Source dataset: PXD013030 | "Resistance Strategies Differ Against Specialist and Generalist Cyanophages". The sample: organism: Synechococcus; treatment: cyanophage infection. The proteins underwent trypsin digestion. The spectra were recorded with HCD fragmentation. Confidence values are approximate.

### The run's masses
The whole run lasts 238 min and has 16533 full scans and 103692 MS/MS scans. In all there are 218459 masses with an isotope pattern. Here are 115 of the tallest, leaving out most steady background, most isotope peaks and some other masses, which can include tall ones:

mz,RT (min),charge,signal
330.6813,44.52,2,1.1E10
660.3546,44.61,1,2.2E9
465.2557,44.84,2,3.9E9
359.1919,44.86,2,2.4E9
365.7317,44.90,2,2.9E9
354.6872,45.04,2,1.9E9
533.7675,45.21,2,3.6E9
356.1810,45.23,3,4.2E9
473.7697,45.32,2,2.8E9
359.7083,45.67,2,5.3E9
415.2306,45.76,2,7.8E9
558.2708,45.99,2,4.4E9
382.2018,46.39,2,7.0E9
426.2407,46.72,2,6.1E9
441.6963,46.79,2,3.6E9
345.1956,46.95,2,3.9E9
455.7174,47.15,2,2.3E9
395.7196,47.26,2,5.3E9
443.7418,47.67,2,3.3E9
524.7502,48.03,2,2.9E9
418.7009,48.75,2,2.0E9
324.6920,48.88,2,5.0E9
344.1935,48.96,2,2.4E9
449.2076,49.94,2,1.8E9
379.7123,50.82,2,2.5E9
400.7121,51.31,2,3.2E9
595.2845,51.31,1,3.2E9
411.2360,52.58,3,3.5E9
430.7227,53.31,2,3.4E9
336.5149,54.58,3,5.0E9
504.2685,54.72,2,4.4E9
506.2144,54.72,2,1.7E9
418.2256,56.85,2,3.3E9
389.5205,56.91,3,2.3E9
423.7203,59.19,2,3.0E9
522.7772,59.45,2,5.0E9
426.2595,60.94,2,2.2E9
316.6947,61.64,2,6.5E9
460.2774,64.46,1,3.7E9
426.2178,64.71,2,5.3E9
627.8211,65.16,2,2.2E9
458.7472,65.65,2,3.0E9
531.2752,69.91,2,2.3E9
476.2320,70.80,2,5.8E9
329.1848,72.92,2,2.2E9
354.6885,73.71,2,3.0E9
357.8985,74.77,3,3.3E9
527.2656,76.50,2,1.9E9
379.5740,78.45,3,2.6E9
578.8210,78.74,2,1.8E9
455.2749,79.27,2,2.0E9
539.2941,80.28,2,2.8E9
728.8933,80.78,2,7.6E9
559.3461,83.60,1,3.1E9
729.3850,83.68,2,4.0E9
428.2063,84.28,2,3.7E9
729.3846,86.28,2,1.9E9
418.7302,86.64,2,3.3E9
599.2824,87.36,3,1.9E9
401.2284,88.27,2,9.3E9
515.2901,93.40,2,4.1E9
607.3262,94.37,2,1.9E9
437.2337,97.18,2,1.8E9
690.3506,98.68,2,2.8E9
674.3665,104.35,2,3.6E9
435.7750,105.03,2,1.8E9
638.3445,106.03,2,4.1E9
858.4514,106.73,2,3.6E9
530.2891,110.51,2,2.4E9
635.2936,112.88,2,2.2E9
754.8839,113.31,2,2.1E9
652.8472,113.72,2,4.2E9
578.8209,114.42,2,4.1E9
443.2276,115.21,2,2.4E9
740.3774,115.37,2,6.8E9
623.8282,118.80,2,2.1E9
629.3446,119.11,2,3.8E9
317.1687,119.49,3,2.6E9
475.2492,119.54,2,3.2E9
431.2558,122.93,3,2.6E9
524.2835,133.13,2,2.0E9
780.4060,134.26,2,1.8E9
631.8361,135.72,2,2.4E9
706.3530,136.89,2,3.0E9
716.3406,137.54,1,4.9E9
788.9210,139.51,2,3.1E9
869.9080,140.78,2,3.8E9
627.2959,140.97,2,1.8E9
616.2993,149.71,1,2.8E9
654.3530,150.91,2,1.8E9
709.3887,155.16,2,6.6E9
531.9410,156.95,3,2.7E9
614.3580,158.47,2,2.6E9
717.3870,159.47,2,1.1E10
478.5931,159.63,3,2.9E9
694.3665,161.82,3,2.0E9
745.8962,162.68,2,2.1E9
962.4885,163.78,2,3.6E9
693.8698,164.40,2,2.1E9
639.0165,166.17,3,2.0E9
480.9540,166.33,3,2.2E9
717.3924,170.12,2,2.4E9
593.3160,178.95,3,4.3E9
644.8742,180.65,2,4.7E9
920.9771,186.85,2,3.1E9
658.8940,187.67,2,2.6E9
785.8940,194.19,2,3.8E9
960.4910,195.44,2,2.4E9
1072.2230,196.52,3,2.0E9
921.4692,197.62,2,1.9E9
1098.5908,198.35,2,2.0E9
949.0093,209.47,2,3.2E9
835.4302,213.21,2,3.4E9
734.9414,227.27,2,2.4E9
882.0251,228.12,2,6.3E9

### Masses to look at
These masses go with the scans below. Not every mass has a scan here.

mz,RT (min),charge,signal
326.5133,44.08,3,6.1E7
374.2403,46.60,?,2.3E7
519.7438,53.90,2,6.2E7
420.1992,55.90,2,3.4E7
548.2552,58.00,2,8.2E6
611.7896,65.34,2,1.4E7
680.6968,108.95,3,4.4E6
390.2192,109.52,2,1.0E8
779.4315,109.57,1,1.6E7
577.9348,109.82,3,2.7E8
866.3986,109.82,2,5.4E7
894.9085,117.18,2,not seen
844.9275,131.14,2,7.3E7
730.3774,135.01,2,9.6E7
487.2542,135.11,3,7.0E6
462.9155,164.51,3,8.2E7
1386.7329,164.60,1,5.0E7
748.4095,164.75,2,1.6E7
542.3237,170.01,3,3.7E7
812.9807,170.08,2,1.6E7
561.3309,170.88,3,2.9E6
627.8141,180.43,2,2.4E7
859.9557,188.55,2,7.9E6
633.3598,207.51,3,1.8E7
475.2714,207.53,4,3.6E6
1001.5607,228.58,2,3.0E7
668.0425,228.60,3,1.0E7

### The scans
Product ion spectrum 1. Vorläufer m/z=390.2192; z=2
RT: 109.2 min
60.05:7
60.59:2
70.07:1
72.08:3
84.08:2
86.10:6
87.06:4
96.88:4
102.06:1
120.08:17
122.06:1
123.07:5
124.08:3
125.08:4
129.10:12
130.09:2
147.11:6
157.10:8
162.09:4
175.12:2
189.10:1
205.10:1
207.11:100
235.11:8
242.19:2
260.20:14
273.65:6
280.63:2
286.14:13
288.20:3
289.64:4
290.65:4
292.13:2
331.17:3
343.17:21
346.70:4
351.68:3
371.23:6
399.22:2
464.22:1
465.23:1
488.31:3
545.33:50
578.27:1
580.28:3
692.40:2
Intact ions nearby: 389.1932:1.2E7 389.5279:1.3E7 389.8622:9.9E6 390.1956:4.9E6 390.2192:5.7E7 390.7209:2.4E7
Best hit: SFGVELK
Match probability: 0.99
Ions assigned: 147.11: y1 +K | 260.20: y2 +L | 488.31: y4 +VE | 545.33: y5 +G | 692.40: y6 +F | 346.70: y6++ | 235.11: b2 +SF | 292.13: b3 +G | 129.10: y1-H2O | 130.09: y1-NH3 | 242.19: y2-H2O | 371.23: y3-H2O | 60.05: a1 | 207.11: a2 | 157.10: internal GV | 205.10: internal FG | 286.14: internal GVE | 399.22: internal GVEL | 72.08: V immonium | 84.08: K-NH3 immonium | 86.10: L/I immonium | 102.06: E immonium | 120.08: F immonium

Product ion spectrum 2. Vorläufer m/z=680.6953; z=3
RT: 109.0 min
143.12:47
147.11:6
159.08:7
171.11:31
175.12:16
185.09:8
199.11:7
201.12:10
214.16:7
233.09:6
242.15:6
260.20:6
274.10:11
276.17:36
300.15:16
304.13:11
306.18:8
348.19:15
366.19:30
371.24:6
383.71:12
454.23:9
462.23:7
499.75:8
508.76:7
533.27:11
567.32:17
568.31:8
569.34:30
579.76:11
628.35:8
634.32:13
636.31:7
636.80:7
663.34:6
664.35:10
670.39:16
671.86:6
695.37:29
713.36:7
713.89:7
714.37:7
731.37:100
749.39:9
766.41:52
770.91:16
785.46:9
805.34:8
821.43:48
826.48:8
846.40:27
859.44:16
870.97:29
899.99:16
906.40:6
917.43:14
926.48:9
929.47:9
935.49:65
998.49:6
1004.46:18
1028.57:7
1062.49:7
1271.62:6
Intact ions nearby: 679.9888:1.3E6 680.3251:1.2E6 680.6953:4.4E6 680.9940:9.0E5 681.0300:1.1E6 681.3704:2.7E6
Best hit: AVEVTNVTREDGVTPTPVR
Match probability: 0.99
Ions assigned: 175.12: y1 +R | 371.24: y3 +PV | 569.34: y5 +PT | 670.39: y6 +T | 826.48: y8 +GV | 664.35: y12++ | 713.89: y13++ +V | 770.91: y14++ +N | 821.43: y15++ +T | 870.97: y16++ +V | 935.49: y17++ +E | 171.11: b2 +AV | 300.15: b3 +E | 1271.62: b12 | 636.31: b12++ | 276.17: y5-H2O++ | 926.48: y17-H2O++ | 695.37: b7-H2O | 143.12: a2 | 199.11: internal TP | 201.12: internal VT

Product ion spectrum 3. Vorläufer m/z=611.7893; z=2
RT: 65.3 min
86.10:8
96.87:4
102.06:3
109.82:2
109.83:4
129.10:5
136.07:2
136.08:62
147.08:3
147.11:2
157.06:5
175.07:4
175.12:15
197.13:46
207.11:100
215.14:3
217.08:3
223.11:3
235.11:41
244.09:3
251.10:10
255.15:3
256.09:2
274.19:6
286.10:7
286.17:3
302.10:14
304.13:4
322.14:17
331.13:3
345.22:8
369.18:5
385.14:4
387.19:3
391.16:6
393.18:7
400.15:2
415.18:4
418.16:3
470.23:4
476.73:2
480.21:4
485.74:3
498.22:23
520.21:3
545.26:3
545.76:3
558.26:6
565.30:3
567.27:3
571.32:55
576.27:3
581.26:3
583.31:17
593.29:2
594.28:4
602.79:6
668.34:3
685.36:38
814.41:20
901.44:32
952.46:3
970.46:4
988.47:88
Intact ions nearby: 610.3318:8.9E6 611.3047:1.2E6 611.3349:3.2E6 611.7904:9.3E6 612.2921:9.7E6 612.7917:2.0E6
Best hit: AYSSENPEAVR
Match probability: 0.99
Ions assigned: 175.12: y1 +R | 274.19: y2 +V | 345.22: y3 +A | 571.32: y5 +PE | 286.17: y5++ | 685.36: y6 +N | 814.41: y7 +E | 901.44: y8 +S | 988.47: y9 +S | 576.27: y10++ +Y | 235.11: b2 +AY | 322.14: b3 +S | 668.34: y6-NH3 | 970.46: y9-H2O | 485.74: y9-H2O++ | 567.27: y10-H2O++ | 304.13: b3-H2O | 391.16: b4-H2O | 520.21: b5-H2O | 207.11: a2 | 147.08: internal SS-CO | 157.06: internal SS-H2O | 175.07: internal SS | 217.08: internal SE | 223.11: internal YS-CO | 244.09: internal EN | 251.10: internal YS | 331.13: internal SEN | 418.16: internal SSEN | 102.06: E immonium | 136.08: Y immonium

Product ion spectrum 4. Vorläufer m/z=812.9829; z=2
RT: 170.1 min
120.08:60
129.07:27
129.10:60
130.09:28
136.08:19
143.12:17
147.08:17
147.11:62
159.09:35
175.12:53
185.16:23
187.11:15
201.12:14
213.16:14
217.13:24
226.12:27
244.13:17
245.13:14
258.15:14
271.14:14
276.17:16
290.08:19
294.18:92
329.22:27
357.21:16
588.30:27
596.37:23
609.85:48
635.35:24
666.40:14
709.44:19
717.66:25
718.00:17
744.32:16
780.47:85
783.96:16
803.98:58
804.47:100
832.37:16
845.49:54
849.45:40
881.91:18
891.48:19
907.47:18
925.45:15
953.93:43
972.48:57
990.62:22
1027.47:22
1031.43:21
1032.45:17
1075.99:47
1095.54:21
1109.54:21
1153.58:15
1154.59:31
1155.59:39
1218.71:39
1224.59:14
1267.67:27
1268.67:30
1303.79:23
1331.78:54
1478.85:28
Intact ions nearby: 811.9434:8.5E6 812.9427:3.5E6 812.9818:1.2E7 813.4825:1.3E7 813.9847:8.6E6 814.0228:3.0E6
Best hit: RPTIQLAPLGGGGLFK
Match probability: 0.90
Ions assigned: 147.11: y1 +K | 294.18: y2 +F | 635.35: y7 | 845.49: y9 +PL | 709.44: b6 | 780.47: b7 +A | 990.62: b9 +PL | 1218.71: b13 | 609.85: b13++ | 1331.78: b14 +L | 666.40: b14++ | 1478.85: b15 +F | 129.10: y1-H2O | 130.09: y1-NH3 | 276.17: y2-H2O | 1303.79: a14 | 803.98: prec-H2O++ | 804.47: prec-NH3++ | 120.08: F immonium

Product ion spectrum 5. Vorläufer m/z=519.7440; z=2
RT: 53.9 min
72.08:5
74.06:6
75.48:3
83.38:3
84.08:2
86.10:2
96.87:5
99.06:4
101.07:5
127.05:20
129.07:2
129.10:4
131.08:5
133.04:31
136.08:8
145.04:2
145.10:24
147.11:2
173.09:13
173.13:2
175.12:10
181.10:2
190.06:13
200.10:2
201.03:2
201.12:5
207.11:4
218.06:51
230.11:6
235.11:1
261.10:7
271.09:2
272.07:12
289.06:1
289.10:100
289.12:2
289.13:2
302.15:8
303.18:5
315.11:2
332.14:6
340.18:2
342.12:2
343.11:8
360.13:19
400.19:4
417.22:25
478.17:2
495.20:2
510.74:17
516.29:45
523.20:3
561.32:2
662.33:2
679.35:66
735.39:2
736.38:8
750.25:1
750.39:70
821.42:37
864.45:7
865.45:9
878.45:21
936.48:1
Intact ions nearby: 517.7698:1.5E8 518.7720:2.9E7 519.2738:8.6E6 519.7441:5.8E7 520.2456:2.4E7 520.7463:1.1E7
Best hit: C[Carbamidomethyl]GAAYVNQR
Match probability: 0.99
Ions assigned: 175.12: y1 +R | 303.18: y2 +Q | 417.22: y3 +N | 516.29: y4 +V | 679.35: y5 +Y | 340.18: y5++ | 750.39: y6 +A | 821.42: y7 +A | 878.45: y8 +G | 218.06: b2 +C[Carbamidomethyl]G | 289.10: b3 +A | 360.13: b4 +A | 523.20: b5 +Y | 400.19: y3-NH3 | 662.33: y5-NH3 | 271.09: b3-H2O | 342.12: b4-H2O | 133.04: a1 | 190.06: a2 | 261.10: a3 | 332.14: a4 | 495.20: a5 | 510.74: prec-H2O++ | 129.07: internal GA | 200.10: internal GAA | 207.11: internal AY-CO | 235.11: internal AY | 72.08: V immonium | 101.07: Q immonium | 136.08: Y immonium

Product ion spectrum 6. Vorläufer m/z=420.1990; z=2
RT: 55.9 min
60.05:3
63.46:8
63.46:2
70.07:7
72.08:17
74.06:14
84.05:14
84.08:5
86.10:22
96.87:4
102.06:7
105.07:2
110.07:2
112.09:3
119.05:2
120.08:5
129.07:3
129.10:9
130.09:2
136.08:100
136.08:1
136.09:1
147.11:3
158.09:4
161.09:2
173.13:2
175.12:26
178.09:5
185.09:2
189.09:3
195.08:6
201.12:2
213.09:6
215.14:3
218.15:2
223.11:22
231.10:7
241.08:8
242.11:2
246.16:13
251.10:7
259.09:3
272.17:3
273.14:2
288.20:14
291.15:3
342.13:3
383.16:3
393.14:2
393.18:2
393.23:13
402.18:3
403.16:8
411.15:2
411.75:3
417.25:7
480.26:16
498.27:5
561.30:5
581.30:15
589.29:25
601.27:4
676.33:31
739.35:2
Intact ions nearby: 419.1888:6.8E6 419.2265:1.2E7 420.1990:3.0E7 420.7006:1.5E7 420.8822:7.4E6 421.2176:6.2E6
Best hit: EETSFAR
Match probability: 0.99
Ions assigned: 175.12: y1 +R | 246.16: y2 +A | 393.23: y3 +F | 480.26: y4 +S | 581.30: y5 +T | 259.09: b2 +EE | 158.09: y1-NH3 | 241.08: b2-H2O | 342.13: b3-H2O | 102.06: a1 | 231.10: a2 | 60.05: S immonium | 74.06: T immonium | 84.05: E-H2O immonium | 112.09: R-NH3 immonium | 120.08: F immonium

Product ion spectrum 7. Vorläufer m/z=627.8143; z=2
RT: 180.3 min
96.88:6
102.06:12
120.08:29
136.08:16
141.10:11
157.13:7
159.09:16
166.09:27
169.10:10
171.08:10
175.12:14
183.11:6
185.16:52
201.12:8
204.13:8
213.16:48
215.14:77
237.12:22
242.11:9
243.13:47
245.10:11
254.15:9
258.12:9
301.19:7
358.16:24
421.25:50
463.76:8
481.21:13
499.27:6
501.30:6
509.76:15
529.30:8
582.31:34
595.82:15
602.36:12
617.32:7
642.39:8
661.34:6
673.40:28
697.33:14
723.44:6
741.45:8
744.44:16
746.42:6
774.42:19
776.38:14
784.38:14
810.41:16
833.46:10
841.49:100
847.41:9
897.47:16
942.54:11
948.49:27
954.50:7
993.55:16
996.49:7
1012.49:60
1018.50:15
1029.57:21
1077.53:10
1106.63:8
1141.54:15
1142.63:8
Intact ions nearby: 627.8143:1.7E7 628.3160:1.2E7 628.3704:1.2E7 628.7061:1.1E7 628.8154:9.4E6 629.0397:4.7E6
Best hit: LEDIRFPM[Oxidation]AF
Match probability: 0.95
Ions assigned: 166.09: y1 +F | 237.12: y2 +A | 481.21: y4 +PM[Oxidation] | 784.38: y6 +RF | 897.47: y7 +I | 1012.49: y8 +D | 1141.54: y9 +E | 243.13: b2 +LE | 358.16: b3 +D | 774.42: b6 +IRF | 1018.50: b8 +PM[Oxidation] | 509.76: b8++ | 833.46: y7-CH4SO | 948.49: y8-CH4SO | 1077.53: y9-CH4SO | 954.50: b8-CH4SO | 215.14: a2 | 746.42: a6 | 595.82: prec-CH4SO++ | 102.06: E immonium | 120.08: F immonium

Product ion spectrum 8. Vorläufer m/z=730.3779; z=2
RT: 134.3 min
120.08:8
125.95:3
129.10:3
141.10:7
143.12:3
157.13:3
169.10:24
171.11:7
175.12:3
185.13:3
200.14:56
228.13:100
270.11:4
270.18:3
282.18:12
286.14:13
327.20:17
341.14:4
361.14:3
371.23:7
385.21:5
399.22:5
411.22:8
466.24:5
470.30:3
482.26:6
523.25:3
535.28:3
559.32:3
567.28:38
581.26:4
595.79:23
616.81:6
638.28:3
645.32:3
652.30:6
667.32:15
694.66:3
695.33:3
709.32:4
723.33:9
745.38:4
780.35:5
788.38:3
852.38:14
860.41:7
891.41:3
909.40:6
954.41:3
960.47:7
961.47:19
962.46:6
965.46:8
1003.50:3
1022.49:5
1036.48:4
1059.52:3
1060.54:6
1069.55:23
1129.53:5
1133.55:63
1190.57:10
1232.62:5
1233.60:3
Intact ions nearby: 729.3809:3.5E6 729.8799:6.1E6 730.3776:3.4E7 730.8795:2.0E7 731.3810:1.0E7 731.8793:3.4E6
Best hit: no peptide assigned

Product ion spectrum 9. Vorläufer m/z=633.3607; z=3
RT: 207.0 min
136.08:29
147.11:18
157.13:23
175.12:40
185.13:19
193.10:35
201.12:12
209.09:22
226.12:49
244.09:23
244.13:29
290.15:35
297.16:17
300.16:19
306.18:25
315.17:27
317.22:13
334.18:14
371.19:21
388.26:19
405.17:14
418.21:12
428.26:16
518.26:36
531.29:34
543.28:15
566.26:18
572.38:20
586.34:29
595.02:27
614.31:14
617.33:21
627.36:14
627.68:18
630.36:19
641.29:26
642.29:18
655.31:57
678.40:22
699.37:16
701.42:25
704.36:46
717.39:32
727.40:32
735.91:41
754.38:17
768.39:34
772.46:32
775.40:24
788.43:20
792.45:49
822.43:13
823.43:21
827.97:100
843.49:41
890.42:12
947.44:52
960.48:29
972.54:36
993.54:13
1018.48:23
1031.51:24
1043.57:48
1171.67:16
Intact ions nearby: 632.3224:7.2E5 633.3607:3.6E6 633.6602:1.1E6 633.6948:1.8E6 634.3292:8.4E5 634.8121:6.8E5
Best hit: DKALDAIKAEAAEAIAGLK
Match probability: 0.99
Ions assigned: 147.11: y1 +K | 317.22: y3 +GL | 388.26: y4 +A | 572.38: y6 +AI | 701.42: y7 +E | 772.46: y8 +A | 843.49: y9 +A | 972.54: y10 +E | 1043.57: y11 +A | 1171.67: y12 +K | 586.34: y12++ | 678.40: y14++ +AI | 735.91: y15++ +D | 792.45: y16++ +L | 827.97: y17++ +A | 595.02: y18+++ +K | 244.13: b2 +DK | 315.17: b3 +A | 543.28: b5 +LD | 614.31: b6 +A | 727.40: b7 +I | 699.37: b14++ | 226.12: b2-H2O | 297.16: b3-H2O | 627.36: prec-H2O+++ | 627.68: prec-NH3+++ | 157.13: internal AL-CO | 185.13: internal AL | 300.16: internal ALD | 371.19: internal ALDA

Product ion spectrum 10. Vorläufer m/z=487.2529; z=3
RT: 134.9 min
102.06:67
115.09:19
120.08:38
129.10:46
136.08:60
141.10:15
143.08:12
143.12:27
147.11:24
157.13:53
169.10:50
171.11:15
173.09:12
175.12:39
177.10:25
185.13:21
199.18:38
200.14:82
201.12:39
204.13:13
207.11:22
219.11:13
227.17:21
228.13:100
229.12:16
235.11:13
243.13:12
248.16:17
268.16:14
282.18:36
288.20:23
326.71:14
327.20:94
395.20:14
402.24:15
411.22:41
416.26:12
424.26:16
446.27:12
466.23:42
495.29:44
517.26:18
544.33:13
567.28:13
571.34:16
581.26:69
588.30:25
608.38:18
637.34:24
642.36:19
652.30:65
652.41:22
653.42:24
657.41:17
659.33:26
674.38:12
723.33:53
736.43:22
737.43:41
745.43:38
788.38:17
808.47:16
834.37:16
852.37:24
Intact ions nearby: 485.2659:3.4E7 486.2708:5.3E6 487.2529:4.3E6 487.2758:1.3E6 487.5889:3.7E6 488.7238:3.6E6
Best hit: [Carbamidomethyl]-GLVPAIEAADAM[Oxidation]TK
Match probability: 0.70
Could also be: something else, 0.30
Ions assigned: 147.11: y1 +K | 248.16: y2 +T | 395.20: y3 +M[Oxidation] | 466.23: y4 +A | 581.26: y5 +D | 652.30: y6 +A | 723.33: y7 +A | 852.37: y8 +E | 567.28: y11++ +PAI | 228.13: b2 +[Carbamidomethyl]-GL | 327.20: b3 +V | 424.26: b4 +P | 495.29: b5 +A | 608.38: b6 +I | 737.43: b7 +E | 129.10: y1-H2O | 402.24: y4-CH4SO | 517.26: y5-CH4SO | 588.30: y6-CH4SO | 659.33: y7-CH4SO | 788.38: y8-CH4SO | 834.37: y8-H2O | 200.14: a2 | 268.16: internal VPA | 282.18: internal PAI | 411.22: internal PAIE | 102.06: E immonium

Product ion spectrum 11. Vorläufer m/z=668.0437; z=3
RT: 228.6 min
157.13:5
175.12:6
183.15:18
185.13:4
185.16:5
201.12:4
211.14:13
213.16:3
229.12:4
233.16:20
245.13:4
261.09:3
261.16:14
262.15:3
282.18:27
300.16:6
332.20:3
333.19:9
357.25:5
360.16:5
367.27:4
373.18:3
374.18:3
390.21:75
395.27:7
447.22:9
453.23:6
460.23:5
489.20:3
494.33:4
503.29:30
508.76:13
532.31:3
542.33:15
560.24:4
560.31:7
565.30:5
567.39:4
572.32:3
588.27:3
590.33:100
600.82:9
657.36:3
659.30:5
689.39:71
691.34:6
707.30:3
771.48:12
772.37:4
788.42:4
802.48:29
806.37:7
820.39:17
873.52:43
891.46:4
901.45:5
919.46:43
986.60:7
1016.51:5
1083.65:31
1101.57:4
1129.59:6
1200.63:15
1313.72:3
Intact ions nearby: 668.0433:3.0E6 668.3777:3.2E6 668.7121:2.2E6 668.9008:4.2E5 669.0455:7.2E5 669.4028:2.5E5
Best hit: FLADLMEVPIAIVSLGASR
Match probability: 0.99
Ions assigned: 175.12: y1 +R | 262.15: y2 +S | 333.19: y3 +A | 390.21: y4 +G | 503.29: y5 +L | 590.33: y6 +S | 689.39: y7 +V | 802.48: y8 +I | 873.52: y9 +A | 986.60: y10 +I | 1083.65: y11 +P | 542.33: y11++ | 261.16: b2 +FL | 332.20: b3 +A | 447.22: b4 +D | 560.31: b5 +L | 820.39: b7 +ME | 919.46: b8 +V | 1016.51: b9 +P | 1129.59: b10 +I | 1200.63: b11 +A | 1313.72: b12 +I | 245.13: y2-NH3 | 373.18: y4-NH3 | 572.32: y6-H2O | 901.45: b8-H2O | 233.16: a2 | 532.31: a5 | 891.46: a8 | 157.13: internal LA-CO | 183.15: internal PI-CO | 185.13: internal LA | 185.16: internal IV-CO | 201.12: internal SL | 211.14: internal PI | 213.16: internal IV | 229.12: internal DL | 261.09: internal ME | 282.18: internal PIA | 300.16: internal LAD | 360.16: internal DLM | 374.18: internal LME | 395.27: internal PIAI | 489.20: internal DLME | 494.33: internal PIAIV

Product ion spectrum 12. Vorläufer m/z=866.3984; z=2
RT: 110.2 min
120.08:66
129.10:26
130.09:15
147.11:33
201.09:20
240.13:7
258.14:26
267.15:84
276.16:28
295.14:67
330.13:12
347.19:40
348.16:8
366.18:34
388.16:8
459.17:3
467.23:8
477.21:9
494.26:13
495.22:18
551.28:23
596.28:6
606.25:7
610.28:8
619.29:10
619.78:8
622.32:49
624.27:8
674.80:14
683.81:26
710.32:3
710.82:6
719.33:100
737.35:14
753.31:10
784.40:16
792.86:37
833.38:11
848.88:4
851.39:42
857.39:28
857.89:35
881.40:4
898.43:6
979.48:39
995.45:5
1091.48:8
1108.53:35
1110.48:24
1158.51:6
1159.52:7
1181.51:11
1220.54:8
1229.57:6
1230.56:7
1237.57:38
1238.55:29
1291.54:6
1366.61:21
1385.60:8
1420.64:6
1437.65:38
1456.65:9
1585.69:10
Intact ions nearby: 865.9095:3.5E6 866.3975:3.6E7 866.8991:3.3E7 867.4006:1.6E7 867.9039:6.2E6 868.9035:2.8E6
Best hit: FFAEEEKNDAGFAEK
Match probability: 0.99
Ions assigned: 147.11: y1 +K | 276.16: y2 +E | 347.19: y3 +A | 494.26: y4 +F | 551.28: y5 +G | 622.32: y6 +A | 737.35: y7 +D | 851.39: y8 +N | 979.48: y9 +K | 1108.53: y10 +E | 1237.57: y11 +E | 619.29: y11++ | 1366.61: y12 +E | 683.81: y12++ | 1437.65: y13 +A | 719.33: y13++ | 792.86: y14++ +F | 295.14: b2 +FF | 366.18: b3 +A | 495.22: b4 +E | 624.27: b5 +E | 753.31: b6 +E | 881.40: b7 +K | 995.45: b8 +N | 1110.48: b9 +D | 1181.51: b10 +A | 1385.60: b12 +GF | 1456.65: b13 +A | 1585.69: b14 +E | 129.10: y1-H2O | 130.09: y1-NH3 | 258.14: y2-H2O | 833.38: y8-H2O | 610.28: y11-H2O++ | 674.80: y12-H2O++ | 710.32: y13-H2O++ | 710.82: y13-NH3++ | 606.25: b5-H2O | 267.15: a2 | 467.23: a4 | 596.28: a5 | 857.39: prec-H2O++ | 857.89: prec-NH3++ | 201.09: internal AE | 330.13: internal AEE | 348.16: internal FAE | 459.17: internal AEEE | 120.08: F immonium

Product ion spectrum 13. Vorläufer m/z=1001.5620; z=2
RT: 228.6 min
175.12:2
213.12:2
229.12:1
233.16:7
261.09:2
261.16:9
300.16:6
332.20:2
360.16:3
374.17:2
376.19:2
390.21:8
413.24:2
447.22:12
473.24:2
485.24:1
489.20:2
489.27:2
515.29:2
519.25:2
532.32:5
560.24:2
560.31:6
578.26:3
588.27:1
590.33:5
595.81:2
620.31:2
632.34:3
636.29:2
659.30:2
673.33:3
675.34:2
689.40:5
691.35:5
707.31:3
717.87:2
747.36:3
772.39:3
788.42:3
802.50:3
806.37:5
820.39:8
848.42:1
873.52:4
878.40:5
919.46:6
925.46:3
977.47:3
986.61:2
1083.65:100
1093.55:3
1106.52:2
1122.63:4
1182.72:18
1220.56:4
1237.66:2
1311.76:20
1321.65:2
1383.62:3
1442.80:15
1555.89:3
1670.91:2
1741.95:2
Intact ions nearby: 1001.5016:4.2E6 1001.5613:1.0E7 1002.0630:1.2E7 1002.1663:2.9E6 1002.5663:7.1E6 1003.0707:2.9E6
Same neutral mass as scan 11, in a different charge state and at about the same time. The peaks in common include that scan's b8, y1, y4, y6, y7, y9, y10 and y11.
Best hit: FLADLMEVPIAIVSLGASR
Match probability: 0.99
Ions assigned: 175.12: y1 +R | 390.21: y4 +GAS | 590.33: y6 +SL | 689.40: y7 +V | 873.52: y9 +AI | 986.61: y10 +I | 1083.65: y11 +P | 1182.72: y12 +V | 1311.76: y13 +E | 1442.80: y14 +M | 1555.89: y15 +L | 1670.91: y16 +D | 1741.95: y17 +A | 261.16: b2 +FL | 332.20: b3 +A | 447.22: b4 +D | 560.31: b5 +L | 691.35: b6 +M | 820.39: b7 +E | 919.46: b8 +V | 233.16: a2 | 532.32: a5 | 229.12: internal DL | 261.09: internal ME | 300.16: internal LAD | 360.16: internal DLM | 374.17: internal LME | 413.24: internal LADL | 473.24: internal LMEV | 489.20: internal DLME

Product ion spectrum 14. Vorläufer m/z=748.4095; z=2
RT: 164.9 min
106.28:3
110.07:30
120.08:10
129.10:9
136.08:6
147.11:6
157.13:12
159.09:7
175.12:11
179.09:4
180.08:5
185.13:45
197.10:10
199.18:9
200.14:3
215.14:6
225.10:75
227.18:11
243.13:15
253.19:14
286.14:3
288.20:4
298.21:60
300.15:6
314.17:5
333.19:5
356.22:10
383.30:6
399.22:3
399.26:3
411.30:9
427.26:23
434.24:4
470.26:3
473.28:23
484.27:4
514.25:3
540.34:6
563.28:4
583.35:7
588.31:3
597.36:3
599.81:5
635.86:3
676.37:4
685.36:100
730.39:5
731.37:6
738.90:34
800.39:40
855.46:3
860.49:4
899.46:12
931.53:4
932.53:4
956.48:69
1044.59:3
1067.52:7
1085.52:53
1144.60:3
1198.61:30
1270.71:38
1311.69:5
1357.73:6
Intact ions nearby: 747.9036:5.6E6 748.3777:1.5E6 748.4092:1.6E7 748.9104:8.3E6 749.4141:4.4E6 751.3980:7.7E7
Best hit: IAILEGVDPDGQLR
Match probability: 0.99
Ions assigned: 175.12: y1 +R | 288.20: y2 +L | 473.28: y4 +GQ | 588.31: y5 +D | 685.36: y6 +P | 800.39: y7 +D | 899.46: y8 +V | 956.48: y9 +G | 1085.52: y10 +E | 1198.61: y11 +L | 599.81: y11++ | 1311.69: y12 +I | 185.13: b2 +IA | 298.21: b3 +I | 411.30: b4 +L | 540.34: b5 +E | 597.36: b6 +G | 1067.52: y10-H2O | 157.13: a2 | 383.30: a4 | 199.18: internal IL-CO | 215.14: internal LE-CO | 227.18: internal IL | 243.13: internal LE | 286.14: internal EGV | 300.15: internal LEG | 356.22: internal ILE | 399.22: internal LEGV | 427.26: internal AILE

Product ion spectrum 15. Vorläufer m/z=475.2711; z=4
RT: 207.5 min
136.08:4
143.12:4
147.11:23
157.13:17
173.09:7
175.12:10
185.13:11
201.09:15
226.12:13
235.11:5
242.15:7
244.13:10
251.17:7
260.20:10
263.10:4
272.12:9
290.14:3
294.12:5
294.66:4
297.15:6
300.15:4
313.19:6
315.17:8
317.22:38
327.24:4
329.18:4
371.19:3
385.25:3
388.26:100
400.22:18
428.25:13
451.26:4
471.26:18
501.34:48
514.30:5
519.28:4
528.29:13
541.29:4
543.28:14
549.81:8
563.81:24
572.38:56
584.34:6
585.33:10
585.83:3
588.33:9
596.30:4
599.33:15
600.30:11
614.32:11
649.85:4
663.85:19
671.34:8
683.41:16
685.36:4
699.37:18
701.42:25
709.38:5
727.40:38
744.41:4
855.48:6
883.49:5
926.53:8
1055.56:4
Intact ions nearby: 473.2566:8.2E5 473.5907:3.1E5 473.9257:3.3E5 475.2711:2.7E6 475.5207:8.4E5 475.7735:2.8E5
Same neutral mass as scan 9, at another charge and at about the same time. Recurring here: scan 9's b6, b7, b14++, y1, y3, y4, y6 and y7.
Best hit: DKALDAIKAEAAEAIAGLK
Match probability: 0.99
Ions assigned: 147.11: y1 +K | 260.20: y2 +L | 317.22: y3 +G | 388.26: y4 +A | 501.34: y5 +I | 251.17: y5++ | 572.38: y6 +A | 701.42: y7 +E | 244.13: b2 +DK | 315.17: b3 +A | 428.25: b4 +L | 543.28: b5 +D | 614.32: b6 +A | 727.40: b7 +I | 926.53: b9 +KA | 528.29: b10++ +E | 563.81: b11++ +A | 599.33: b12++ +A | 663.85: b13++ +E | 699.37: b14++ +A | 683.41: y7-H2O | 226.12: b2-H2O | 297.15: b3-H2O | 596.30: b6-H2O | 709.38: b7-H2O | 157.13: internal AL-CO | 173.09: internal AE-CO | 185.13: internal AL | 201.09: internal AE | 242.15: internal IAG | 272.12: internal AEA | 300.15: internal ALD | 313.19: internal AIAG | 329.18: internal KAE | 400.22: internal KAEA

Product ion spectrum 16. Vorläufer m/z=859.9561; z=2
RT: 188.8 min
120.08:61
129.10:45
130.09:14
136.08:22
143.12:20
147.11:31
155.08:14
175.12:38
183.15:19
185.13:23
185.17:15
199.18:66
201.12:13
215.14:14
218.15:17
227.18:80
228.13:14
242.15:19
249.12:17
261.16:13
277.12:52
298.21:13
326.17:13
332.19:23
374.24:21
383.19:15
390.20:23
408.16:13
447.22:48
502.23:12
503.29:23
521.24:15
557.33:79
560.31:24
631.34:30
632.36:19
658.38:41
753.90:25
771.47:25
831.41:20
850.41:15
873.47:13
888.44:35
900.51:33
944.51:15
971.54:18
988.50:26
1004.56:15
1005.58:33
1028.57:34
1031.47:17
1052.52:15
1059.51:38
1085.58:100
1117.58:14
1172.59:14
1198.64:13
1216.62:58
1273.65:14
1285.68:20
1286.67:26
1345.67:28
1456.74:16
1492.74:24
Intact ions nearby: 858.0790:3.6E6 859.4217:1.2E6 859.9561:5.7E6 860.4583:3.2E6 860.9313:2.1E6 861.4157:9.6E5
Best hit: ILFEMGGAEITPEIAK
Match probability: 0.99
Ions assigned: 147.11: y1 +K | 218.15: y2 +A | 557.33: y5 +PEI | 658.38: y6 +T | 771.47: y7 +I | 900.51: y8 +E | 971.54: y9 +A | 1028.57: y10 +G | 1085.58: y11 +G | 1216.62: y12 +M | 1345.67: y13 +E | 1492.74: y14 +F | 227.18: b2 +IL | 374.24: b3 +F | 503.29: b4 +E | 129.10: y1-H2O | 130.09: y1-NH3 | 201.12: y2-NH3 | 199.18: a2 | 185.13: internal IA | 215.14: internal IT | 249.12: internal FE-CO | 261.16: internal LF | 277.12: internal FE | 390.20: internal LFE | 408.16: internal FEM | 120.08: F immonium

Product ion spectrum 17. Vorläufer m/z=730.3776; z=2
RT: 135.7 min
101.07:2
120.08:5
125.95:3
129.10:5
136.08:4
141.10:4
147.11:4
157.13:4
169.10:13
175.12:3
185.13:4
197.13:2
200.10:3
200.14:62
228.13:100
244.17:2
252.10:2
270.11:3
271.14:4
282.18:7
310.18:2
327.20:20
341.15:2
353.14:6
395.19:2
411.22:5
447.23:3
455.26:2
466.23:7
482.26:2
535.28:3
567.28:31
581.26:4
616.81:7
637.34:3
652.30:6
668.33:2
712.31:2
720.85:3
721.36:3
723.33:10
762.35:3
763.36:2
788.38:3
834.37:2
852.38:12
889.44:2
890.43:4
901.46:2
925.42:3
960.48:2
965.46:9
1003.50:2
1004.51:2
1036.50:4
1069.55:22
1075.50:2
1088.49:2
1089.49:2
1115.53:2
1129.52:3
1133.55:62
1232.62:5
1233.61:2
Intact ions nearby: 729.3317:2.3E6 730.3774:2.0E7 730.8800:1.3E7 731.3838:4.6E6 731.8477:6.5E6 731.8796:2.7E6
Best hit: [Carbamidomethyl]-GLVPAIEAADAM[Oxidation]TK
Match probability: 0.65
Could also be: something else, 0.35
Ions assigned: 147.11: y1 +K | 395.19: y3 +M[Oxidation]T | 466.23: y4 +A | 581.26: y5 +D | 652.30: y6 +A | 723.33: y7 +A | 852.38: y8 +E | 965.46: y9 +I | 1036.50: y10 +A | 1133.55: y11 +P | 567.28: y11++ | 1232.62: y12 +V | 616.81: y12++ | 228.13: b2 +[Carbamidomethyl]-GL | 327.20: b3 +V | 129.10: y1-H2O | 788.38: y8-CH4SO | 834.37: y8-H2O | 901.46: y9-CH4SO | 1069.55: y11-CH4SO | 1115.53: y11-H2O | 535.28: y11-CH4SO++ | 200.14: a2 | 721.36: prec-H2O++ | 141.10: internal PA-CO | 157.13: internal AI-CO | 169.10: internal PA | 185.13: internal AI | 197.13: internal VP | 282.18: internal PAI | 411.22: internal PAIE | 482.26: internal PAIEA

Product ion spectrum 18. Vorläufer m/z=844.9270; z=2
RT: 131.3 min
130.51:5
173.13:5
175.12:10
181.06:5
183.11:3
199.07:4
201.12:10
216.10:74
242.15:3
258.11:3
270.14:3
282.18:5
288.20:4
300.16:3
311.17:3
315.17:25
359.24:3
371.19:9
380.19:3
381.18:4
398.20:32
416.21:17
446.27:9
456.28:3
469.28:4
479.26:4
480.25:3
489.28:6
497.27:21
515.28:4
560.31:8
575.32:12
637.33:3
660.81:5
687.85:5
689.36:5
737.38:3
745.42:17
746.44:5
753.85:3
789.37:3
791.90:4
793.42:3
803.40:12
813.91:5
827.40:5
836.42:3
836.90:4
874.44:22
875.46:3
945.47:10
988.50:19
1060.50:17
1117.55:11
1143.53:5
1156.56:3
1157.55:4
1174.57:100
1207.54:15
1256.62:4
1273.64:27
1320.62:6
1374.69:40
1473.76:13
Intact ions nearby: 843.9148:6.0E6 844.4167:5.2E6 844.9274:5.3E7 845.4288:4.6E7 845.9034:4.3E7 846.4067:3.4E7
Best hit: SQVTVGENEGIESALR
Match probability: 0.99
Ions assigned: 175.12: y1 +R | 288.20: y2 +L | 359.24: y3 +A | 446.27: y4 +S | 575.32: y5 +E | 745.42: y7 +GI | 988.50: y9 +NE | 1117.55: y10 +E | 1174.57: y11 +G | 1273.64: y12 +V | 637.33: y12++ | 1374.69: y13 +T | 687.85: y13++ | 1473.76: y14 +V | 737.38: y14++ | 216.10: b2 +SQ | 315.17: b3 +V | 416.21: b4 +T | 515.28: b5 +V | 1156.56: y11-H2O | 1157.55: y11-NH3 | 1256.62: y12-NH3 | 199.07: b2-NH3 | 398.20: b4-H2O | 497.27: b5-H2O | 173.13: internal VT-CO | 183.11: internal VT-H2O | 201.12: internal VT | 300.16: internal EGI
Apparently also in the isolation window: LAGELM[Oxidation]DAANEAGSAVR (2+, m/z 845.90): 242.15: b3 | 371.19: b4 | 489.28: y5 | 560.31: y6 | 689.36: y7 | 803.40: y8 | 945.47: y10 | 1060.50: y11 | 1207.54: y12 | 1320.62: y13

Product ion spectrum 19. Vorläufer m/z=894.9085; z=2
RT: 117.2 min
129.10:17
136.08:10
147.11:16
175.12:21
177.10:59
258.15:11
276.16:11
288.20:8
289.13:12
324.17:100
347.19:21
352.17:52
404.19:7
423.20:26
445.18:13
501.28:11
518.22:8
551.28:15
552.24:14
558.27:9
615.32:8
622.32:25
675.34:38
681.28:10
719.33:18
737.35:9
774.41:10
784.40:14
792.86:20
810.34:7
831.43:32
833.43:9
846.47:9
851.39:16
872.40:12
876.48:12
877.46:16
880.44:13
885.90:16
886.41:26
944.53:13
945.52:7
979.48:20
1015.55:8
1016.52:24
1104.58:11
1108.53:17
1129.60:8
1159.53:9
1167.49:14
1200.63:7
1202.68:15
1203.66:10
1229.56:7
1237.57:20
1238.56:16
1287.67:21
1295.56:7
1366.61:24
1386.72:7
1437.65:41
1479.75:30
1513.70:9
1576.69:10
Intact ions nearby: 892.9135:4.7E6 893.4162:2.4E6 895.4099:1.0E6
Relative to scan 12, the neutral mass is about 57.02 Da heavier. Recurring here: that scan's y8, y9, y10, y11, y12, y13, y13++ and y14++. Moved by the same mass: that scan's b2 to 352.17, b3 to 423.20, b4 to 552.24, b5 to 681.28, b6 to 810.34.
Best hit: [Carbamidomethyl]-FFAEEEKNDAGFAEK
Match probability: 0.80
Could also be: something else, 0.20
Ions assigned: 147.11: y1 +K | 276.16: y2 +E | 347.19: y3 +A | 551.28: y5 +GF | 622.32: y6 +A | 737.35: y7 +D | 851.39: y8 +N | 979.48: y9 +K | 1108.53: y10 +E | 1237.57: y11 +E | 1366.61: y12 +E | 1437.65: y13 +A | 719.33: y13++ | 792.86: y14++ +F | 352.17: b2 +[Carbamidomethyl]-FF | 423.20: b3 +A | 552.24: b4 +E | 681.28: b5 +E | 810.34: b6 +E | 1167.49: b9 +KND | 1295.56: b11 +AG | 129.10: y1-H2O | 258.15: y2-H2O | 518.22: b8-NH3++ | 177.10: a1 | 324.17: a2 | 885.90: prec-H2O++ | 886.41: prec-NH3++

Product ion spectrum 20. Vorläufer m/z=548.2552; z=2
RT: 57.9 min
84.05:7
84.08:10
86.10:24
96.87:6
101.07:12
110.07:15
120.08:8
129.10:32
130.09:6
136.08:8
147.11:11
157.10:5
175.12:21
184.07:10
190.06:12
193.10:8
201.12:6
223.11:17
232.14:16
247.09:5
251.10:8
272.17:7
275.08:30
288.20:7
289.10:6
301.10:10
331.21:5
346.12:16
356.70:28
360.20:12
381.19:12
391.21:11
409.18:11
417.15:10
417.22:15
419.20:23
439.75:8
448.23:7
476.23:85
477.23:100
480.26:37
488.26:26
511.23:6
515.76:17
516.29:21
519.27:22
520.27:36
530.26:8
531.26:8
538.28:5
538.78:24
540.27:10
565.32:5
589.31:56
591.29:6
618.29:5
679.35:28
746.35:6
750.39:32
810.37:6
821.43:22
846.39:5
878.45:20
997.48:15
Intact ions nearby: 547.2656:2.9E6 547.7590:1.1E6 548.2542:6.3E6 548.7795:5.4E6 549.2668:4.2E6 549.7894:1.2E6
Against scan 5, this peptide measures about 57.02 Da heavier. The peaks in common include that scan's y1, y3, y4, y5, y6, y7 and y8. Shifted by that mass: scan 5's b2 to 275.08, b3 to 346.12, b4 to 417.15.
Best hit: [Carbamidomethyl]-C[Carbamidomethyl]GAAYVNQR
Match probability: 0.90
Ions assigned: 175.12: y1 +R | 417.22: y3 +NQ | 516.29: y4 +V | 679.35: y5 +Y | 750.39: y6 +A | 821.43: y7 +A | 878.45: y8 +G | 275.08: b2 +[Carbamidomethyl]-C[Carbamidomethyl]G | 346.12: b3 +A | 417.15: b4 +A | 190.06: a1 | 247.09: a2 | 84.05: Q-NH3 immonium | 101.07: Q immonium | 136.08: Y immonium

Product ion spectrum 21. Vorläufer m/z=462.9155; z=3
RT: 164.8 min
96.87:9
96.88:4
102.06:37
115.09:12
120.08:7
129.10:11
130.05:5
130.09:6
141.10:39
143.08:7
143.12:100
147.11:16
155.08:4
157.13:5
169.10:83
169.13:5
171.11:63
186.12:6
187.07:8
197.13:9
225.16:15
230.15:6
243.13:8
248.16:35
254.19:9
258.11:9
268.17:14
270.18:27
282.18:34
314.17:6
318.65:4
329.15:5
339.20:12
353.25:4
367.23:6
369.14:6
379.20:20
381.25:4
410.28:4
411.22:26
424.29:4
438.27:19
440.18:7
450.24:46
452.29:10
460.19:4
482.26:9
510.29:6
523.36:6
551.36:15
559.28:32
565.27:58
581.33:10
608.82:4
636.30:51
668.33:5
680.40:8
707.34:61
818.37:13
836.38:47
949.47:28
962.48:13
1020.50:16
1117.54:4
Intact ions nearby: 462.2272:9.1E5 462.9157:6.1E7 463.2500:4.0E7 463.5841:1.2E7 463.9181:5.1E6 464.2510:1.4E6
Best hit: GLVPAIEAADAMTK
Match probability: 0.99
Ions assigned: 147.11: y1 +K | 248.16: y2 +T | 379.20: y3 +M | 450.24: y4 +A | 565.27: y5 +D | 636.30: y6 +A | 318.65: y6++ | 707.34: y7 +A | 836.38: y8 +E | 949.47: y9 +I | 1020.50: y10 +A | 559.28: y11++ +P | 608.82: y12++ +V | 171.11: b2 +GL | 270.18: b3 +V | 367.23: b4 +P | 438.27: b5 +A | 551.36: b6 +I | 680.40: b7 +E | 129.10: y1-H2O | 130.09: y1-NH3 | 230.15: y2-H2O | 818.37: y8-H2O | 143.12: a2 | 410.28: a5 | 523.36: a6 | 115.09: internal AA-CO | 141.10: internal PA-CO | 143.08: internal AA | 169.10: internal PA | 169.13: internal VP-CO | 187.07: internal AD | 197.13: internal VP | 243.13: internal IE | 258.11: internal AAD | 268.17: internal VPA | 282.18: internal PAI | 314.17: internal AIE | 329.15: internal AADA | 381.25: internal LVPA | 411.22: internal PAIE | 482.26: internal PAIEA | 102.06: E immonium

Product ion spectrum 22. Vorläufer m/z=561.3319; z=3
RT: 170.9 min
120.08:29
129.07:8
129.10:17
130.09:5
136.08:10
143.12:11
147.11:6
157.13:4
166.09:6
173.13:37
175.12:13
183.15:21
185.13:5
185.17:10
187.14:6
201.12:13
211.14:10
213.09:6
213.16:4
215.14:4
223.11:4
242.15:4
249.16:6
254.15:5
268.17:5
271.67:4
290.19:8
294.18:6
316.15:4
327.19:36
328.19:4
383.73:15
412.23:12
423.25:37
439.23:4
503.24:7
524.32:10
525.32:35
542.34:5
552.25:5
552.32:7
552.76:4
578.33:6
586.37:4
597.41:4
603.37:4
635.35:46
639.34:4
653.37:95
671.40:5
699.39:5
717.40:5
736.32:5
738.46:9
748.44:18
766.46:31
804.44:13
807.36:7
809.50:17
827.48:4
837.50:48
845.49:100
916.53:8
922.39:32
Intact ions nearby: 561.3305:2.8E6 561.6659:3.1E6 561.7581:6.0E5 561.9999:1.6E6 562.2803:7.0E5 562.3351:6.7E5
Against scan 4, this peptide measures about 57.02 Da heavier. Recurring here: that scan's y1, y2, y7 and y9. Moved by the same mass: that scan's b6 to 766.46, b7 to 837.50.
Best hit: [Carbamidomethyl]-RPTIQLAPLGGGGLFK
Match probability: 0.70
Could also be: something else, 0.30
Ions assigned: 147.11: y1 +K | 294.18: y2 +F | 578.33: y6 | 635.35: y7 +G | 748.44: y8 +L | 845.49: y9 +P | 423.25: y9++ | 916.53: y10 +A | 412.23: b3 +[Carbamidomethyl]-RPT | 525.32: b4 +I | 653.37: b5 +Q | 327.19: b5++ | 766.46: b6 +L | 383.73: b6++ | 837.50: b7 +A | 524.32: b9++ +PL | 129.10: y1-H2O | 130.09: y1-NH3 | 254.15: b4-H2O++ | 738.46: a6 | 809.50: a7 | 157.13: internal LA-CO | 183.15: internal PL-CO | 185.13: internal LA | 187.14: internal TI-CO | 211.14: internal PL | 215.14: internal TI | 242.15: internal IQ | 268.17: internal PLG | 439.23: internal PLGGGG | 120.08: F immonium

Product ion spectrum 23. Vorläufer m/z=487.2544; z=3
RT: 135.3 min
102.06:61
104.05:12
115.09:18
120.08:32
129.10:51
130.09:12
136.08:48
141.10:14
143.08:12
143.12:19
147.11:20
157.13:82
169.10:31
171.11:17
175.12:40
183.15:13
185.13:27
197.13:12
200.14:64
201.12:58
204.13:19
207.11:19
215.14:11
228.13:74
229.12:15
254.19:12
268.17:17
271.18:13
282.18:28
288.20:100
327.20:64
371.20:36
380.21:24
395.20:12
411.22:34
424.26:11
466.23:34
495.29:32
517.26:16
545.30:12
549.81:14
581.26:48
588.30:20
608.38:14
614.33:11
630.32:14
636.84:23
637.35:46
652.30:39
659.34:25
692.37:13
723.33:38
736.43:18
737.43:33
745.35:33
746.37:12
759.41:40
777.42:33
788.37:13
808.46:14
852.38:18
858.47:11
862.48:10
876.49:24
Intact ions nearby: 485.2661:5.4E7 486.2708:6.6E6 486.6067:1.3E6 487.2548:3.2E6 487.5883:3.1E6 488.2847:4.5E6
Best hit: [Carbamidomethyl]-GLVPAIEAADAM[Oxidation]TK
Match probability: 0.70
Could also be: something else, 0.30
Ions assigned: 147.11: y1 +K | 395.20: y3 +M[Oxidation]T | 466.23: y4 +A | 581.26: y5 +D | 652.30: y6 +A | 723.33: y7 +A | 852.38: y8 +E | 228.13: b2 +[Carbamidomethyl]-GL | 327.20: b3 +V | 424.26: b4 +P | 495.29: b5 +A | 608.38: b6 +I | 737.43: b7 +E | 808.46: b8 +A | 129.10: y1-H2O | 130.09: y1-NH3 | 517.26: y5-CH4SO | 588.30: y6-CH4SO | 659.34: y7-CH4SO | 788.37: y8-CH4SO | 200.14: a2 | 268.17: internal VPA | 282.18: internal PAI | 411.22: internal PAIE | 102.06: E immonium | 104.05: M immonium

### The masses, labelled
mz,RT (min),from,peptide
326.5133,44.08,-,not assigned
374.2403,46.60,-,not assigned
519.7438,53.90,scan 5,C[Carbamidomethyl]GAAYVNQR
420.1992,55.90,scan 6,EETSFAR
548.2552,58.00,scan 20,[Carbamidomethyl]-C[Carbamidomethyl]GAAYVNQR
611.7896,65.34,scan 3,AYSSENPEAVR
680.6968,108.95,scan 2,AVEVTNVTREDGVTPTPVR
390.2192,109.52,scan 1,SFGVELK
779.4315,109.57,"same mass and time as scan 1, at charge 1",SFGVELK
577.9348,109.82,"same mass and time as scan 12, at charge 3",FFAEEEKNDAGFAEK
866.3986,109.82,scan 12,FFAEEEKNDAGFAEK
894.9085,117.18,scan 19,[Carbamidomethyl]-FFAEEEKNDAGFAEK (uncertain)
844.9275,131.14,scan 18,SQVTVGENEGIESALR
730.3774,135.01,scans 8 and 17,[Carbamidomethyl]-GLVPAIEAADAM[Oxidation]TK (uncertain)
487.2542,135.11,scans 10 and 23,[Carbamidomethyl]-GLVPAIEAADAM[Oxidation]TK (uncertain)
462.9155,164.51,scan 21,GLVPAIEAADAMTK
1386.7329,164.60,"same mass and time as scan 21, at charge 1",GLVPAIEAADAMTK
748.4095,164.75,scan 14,IAILEGVDPDGQLR
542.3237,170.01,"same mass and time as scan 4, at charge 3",RPTIQLAPLGGGGLFK
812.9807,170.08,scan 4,RPTIQLAPLGGGGLFK
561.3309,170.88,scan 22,[Carbamidomethyl]-RPTIQLAPLGGGGLFK (uncertain)
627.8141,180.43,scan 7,LEDIRFPM[Oxidation]AF
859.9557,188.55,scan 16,ILFEMGGAEITPEIAK
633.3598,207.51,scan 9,DKALDAIKAEAAEAIAGLK
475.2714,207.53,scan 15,DKALDAIKAEAAEAIAGLK
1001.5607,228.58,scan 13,FLADLMEVPIAIVSLGASR
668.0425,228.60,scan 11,FLADLMEVPIAIVSLGASR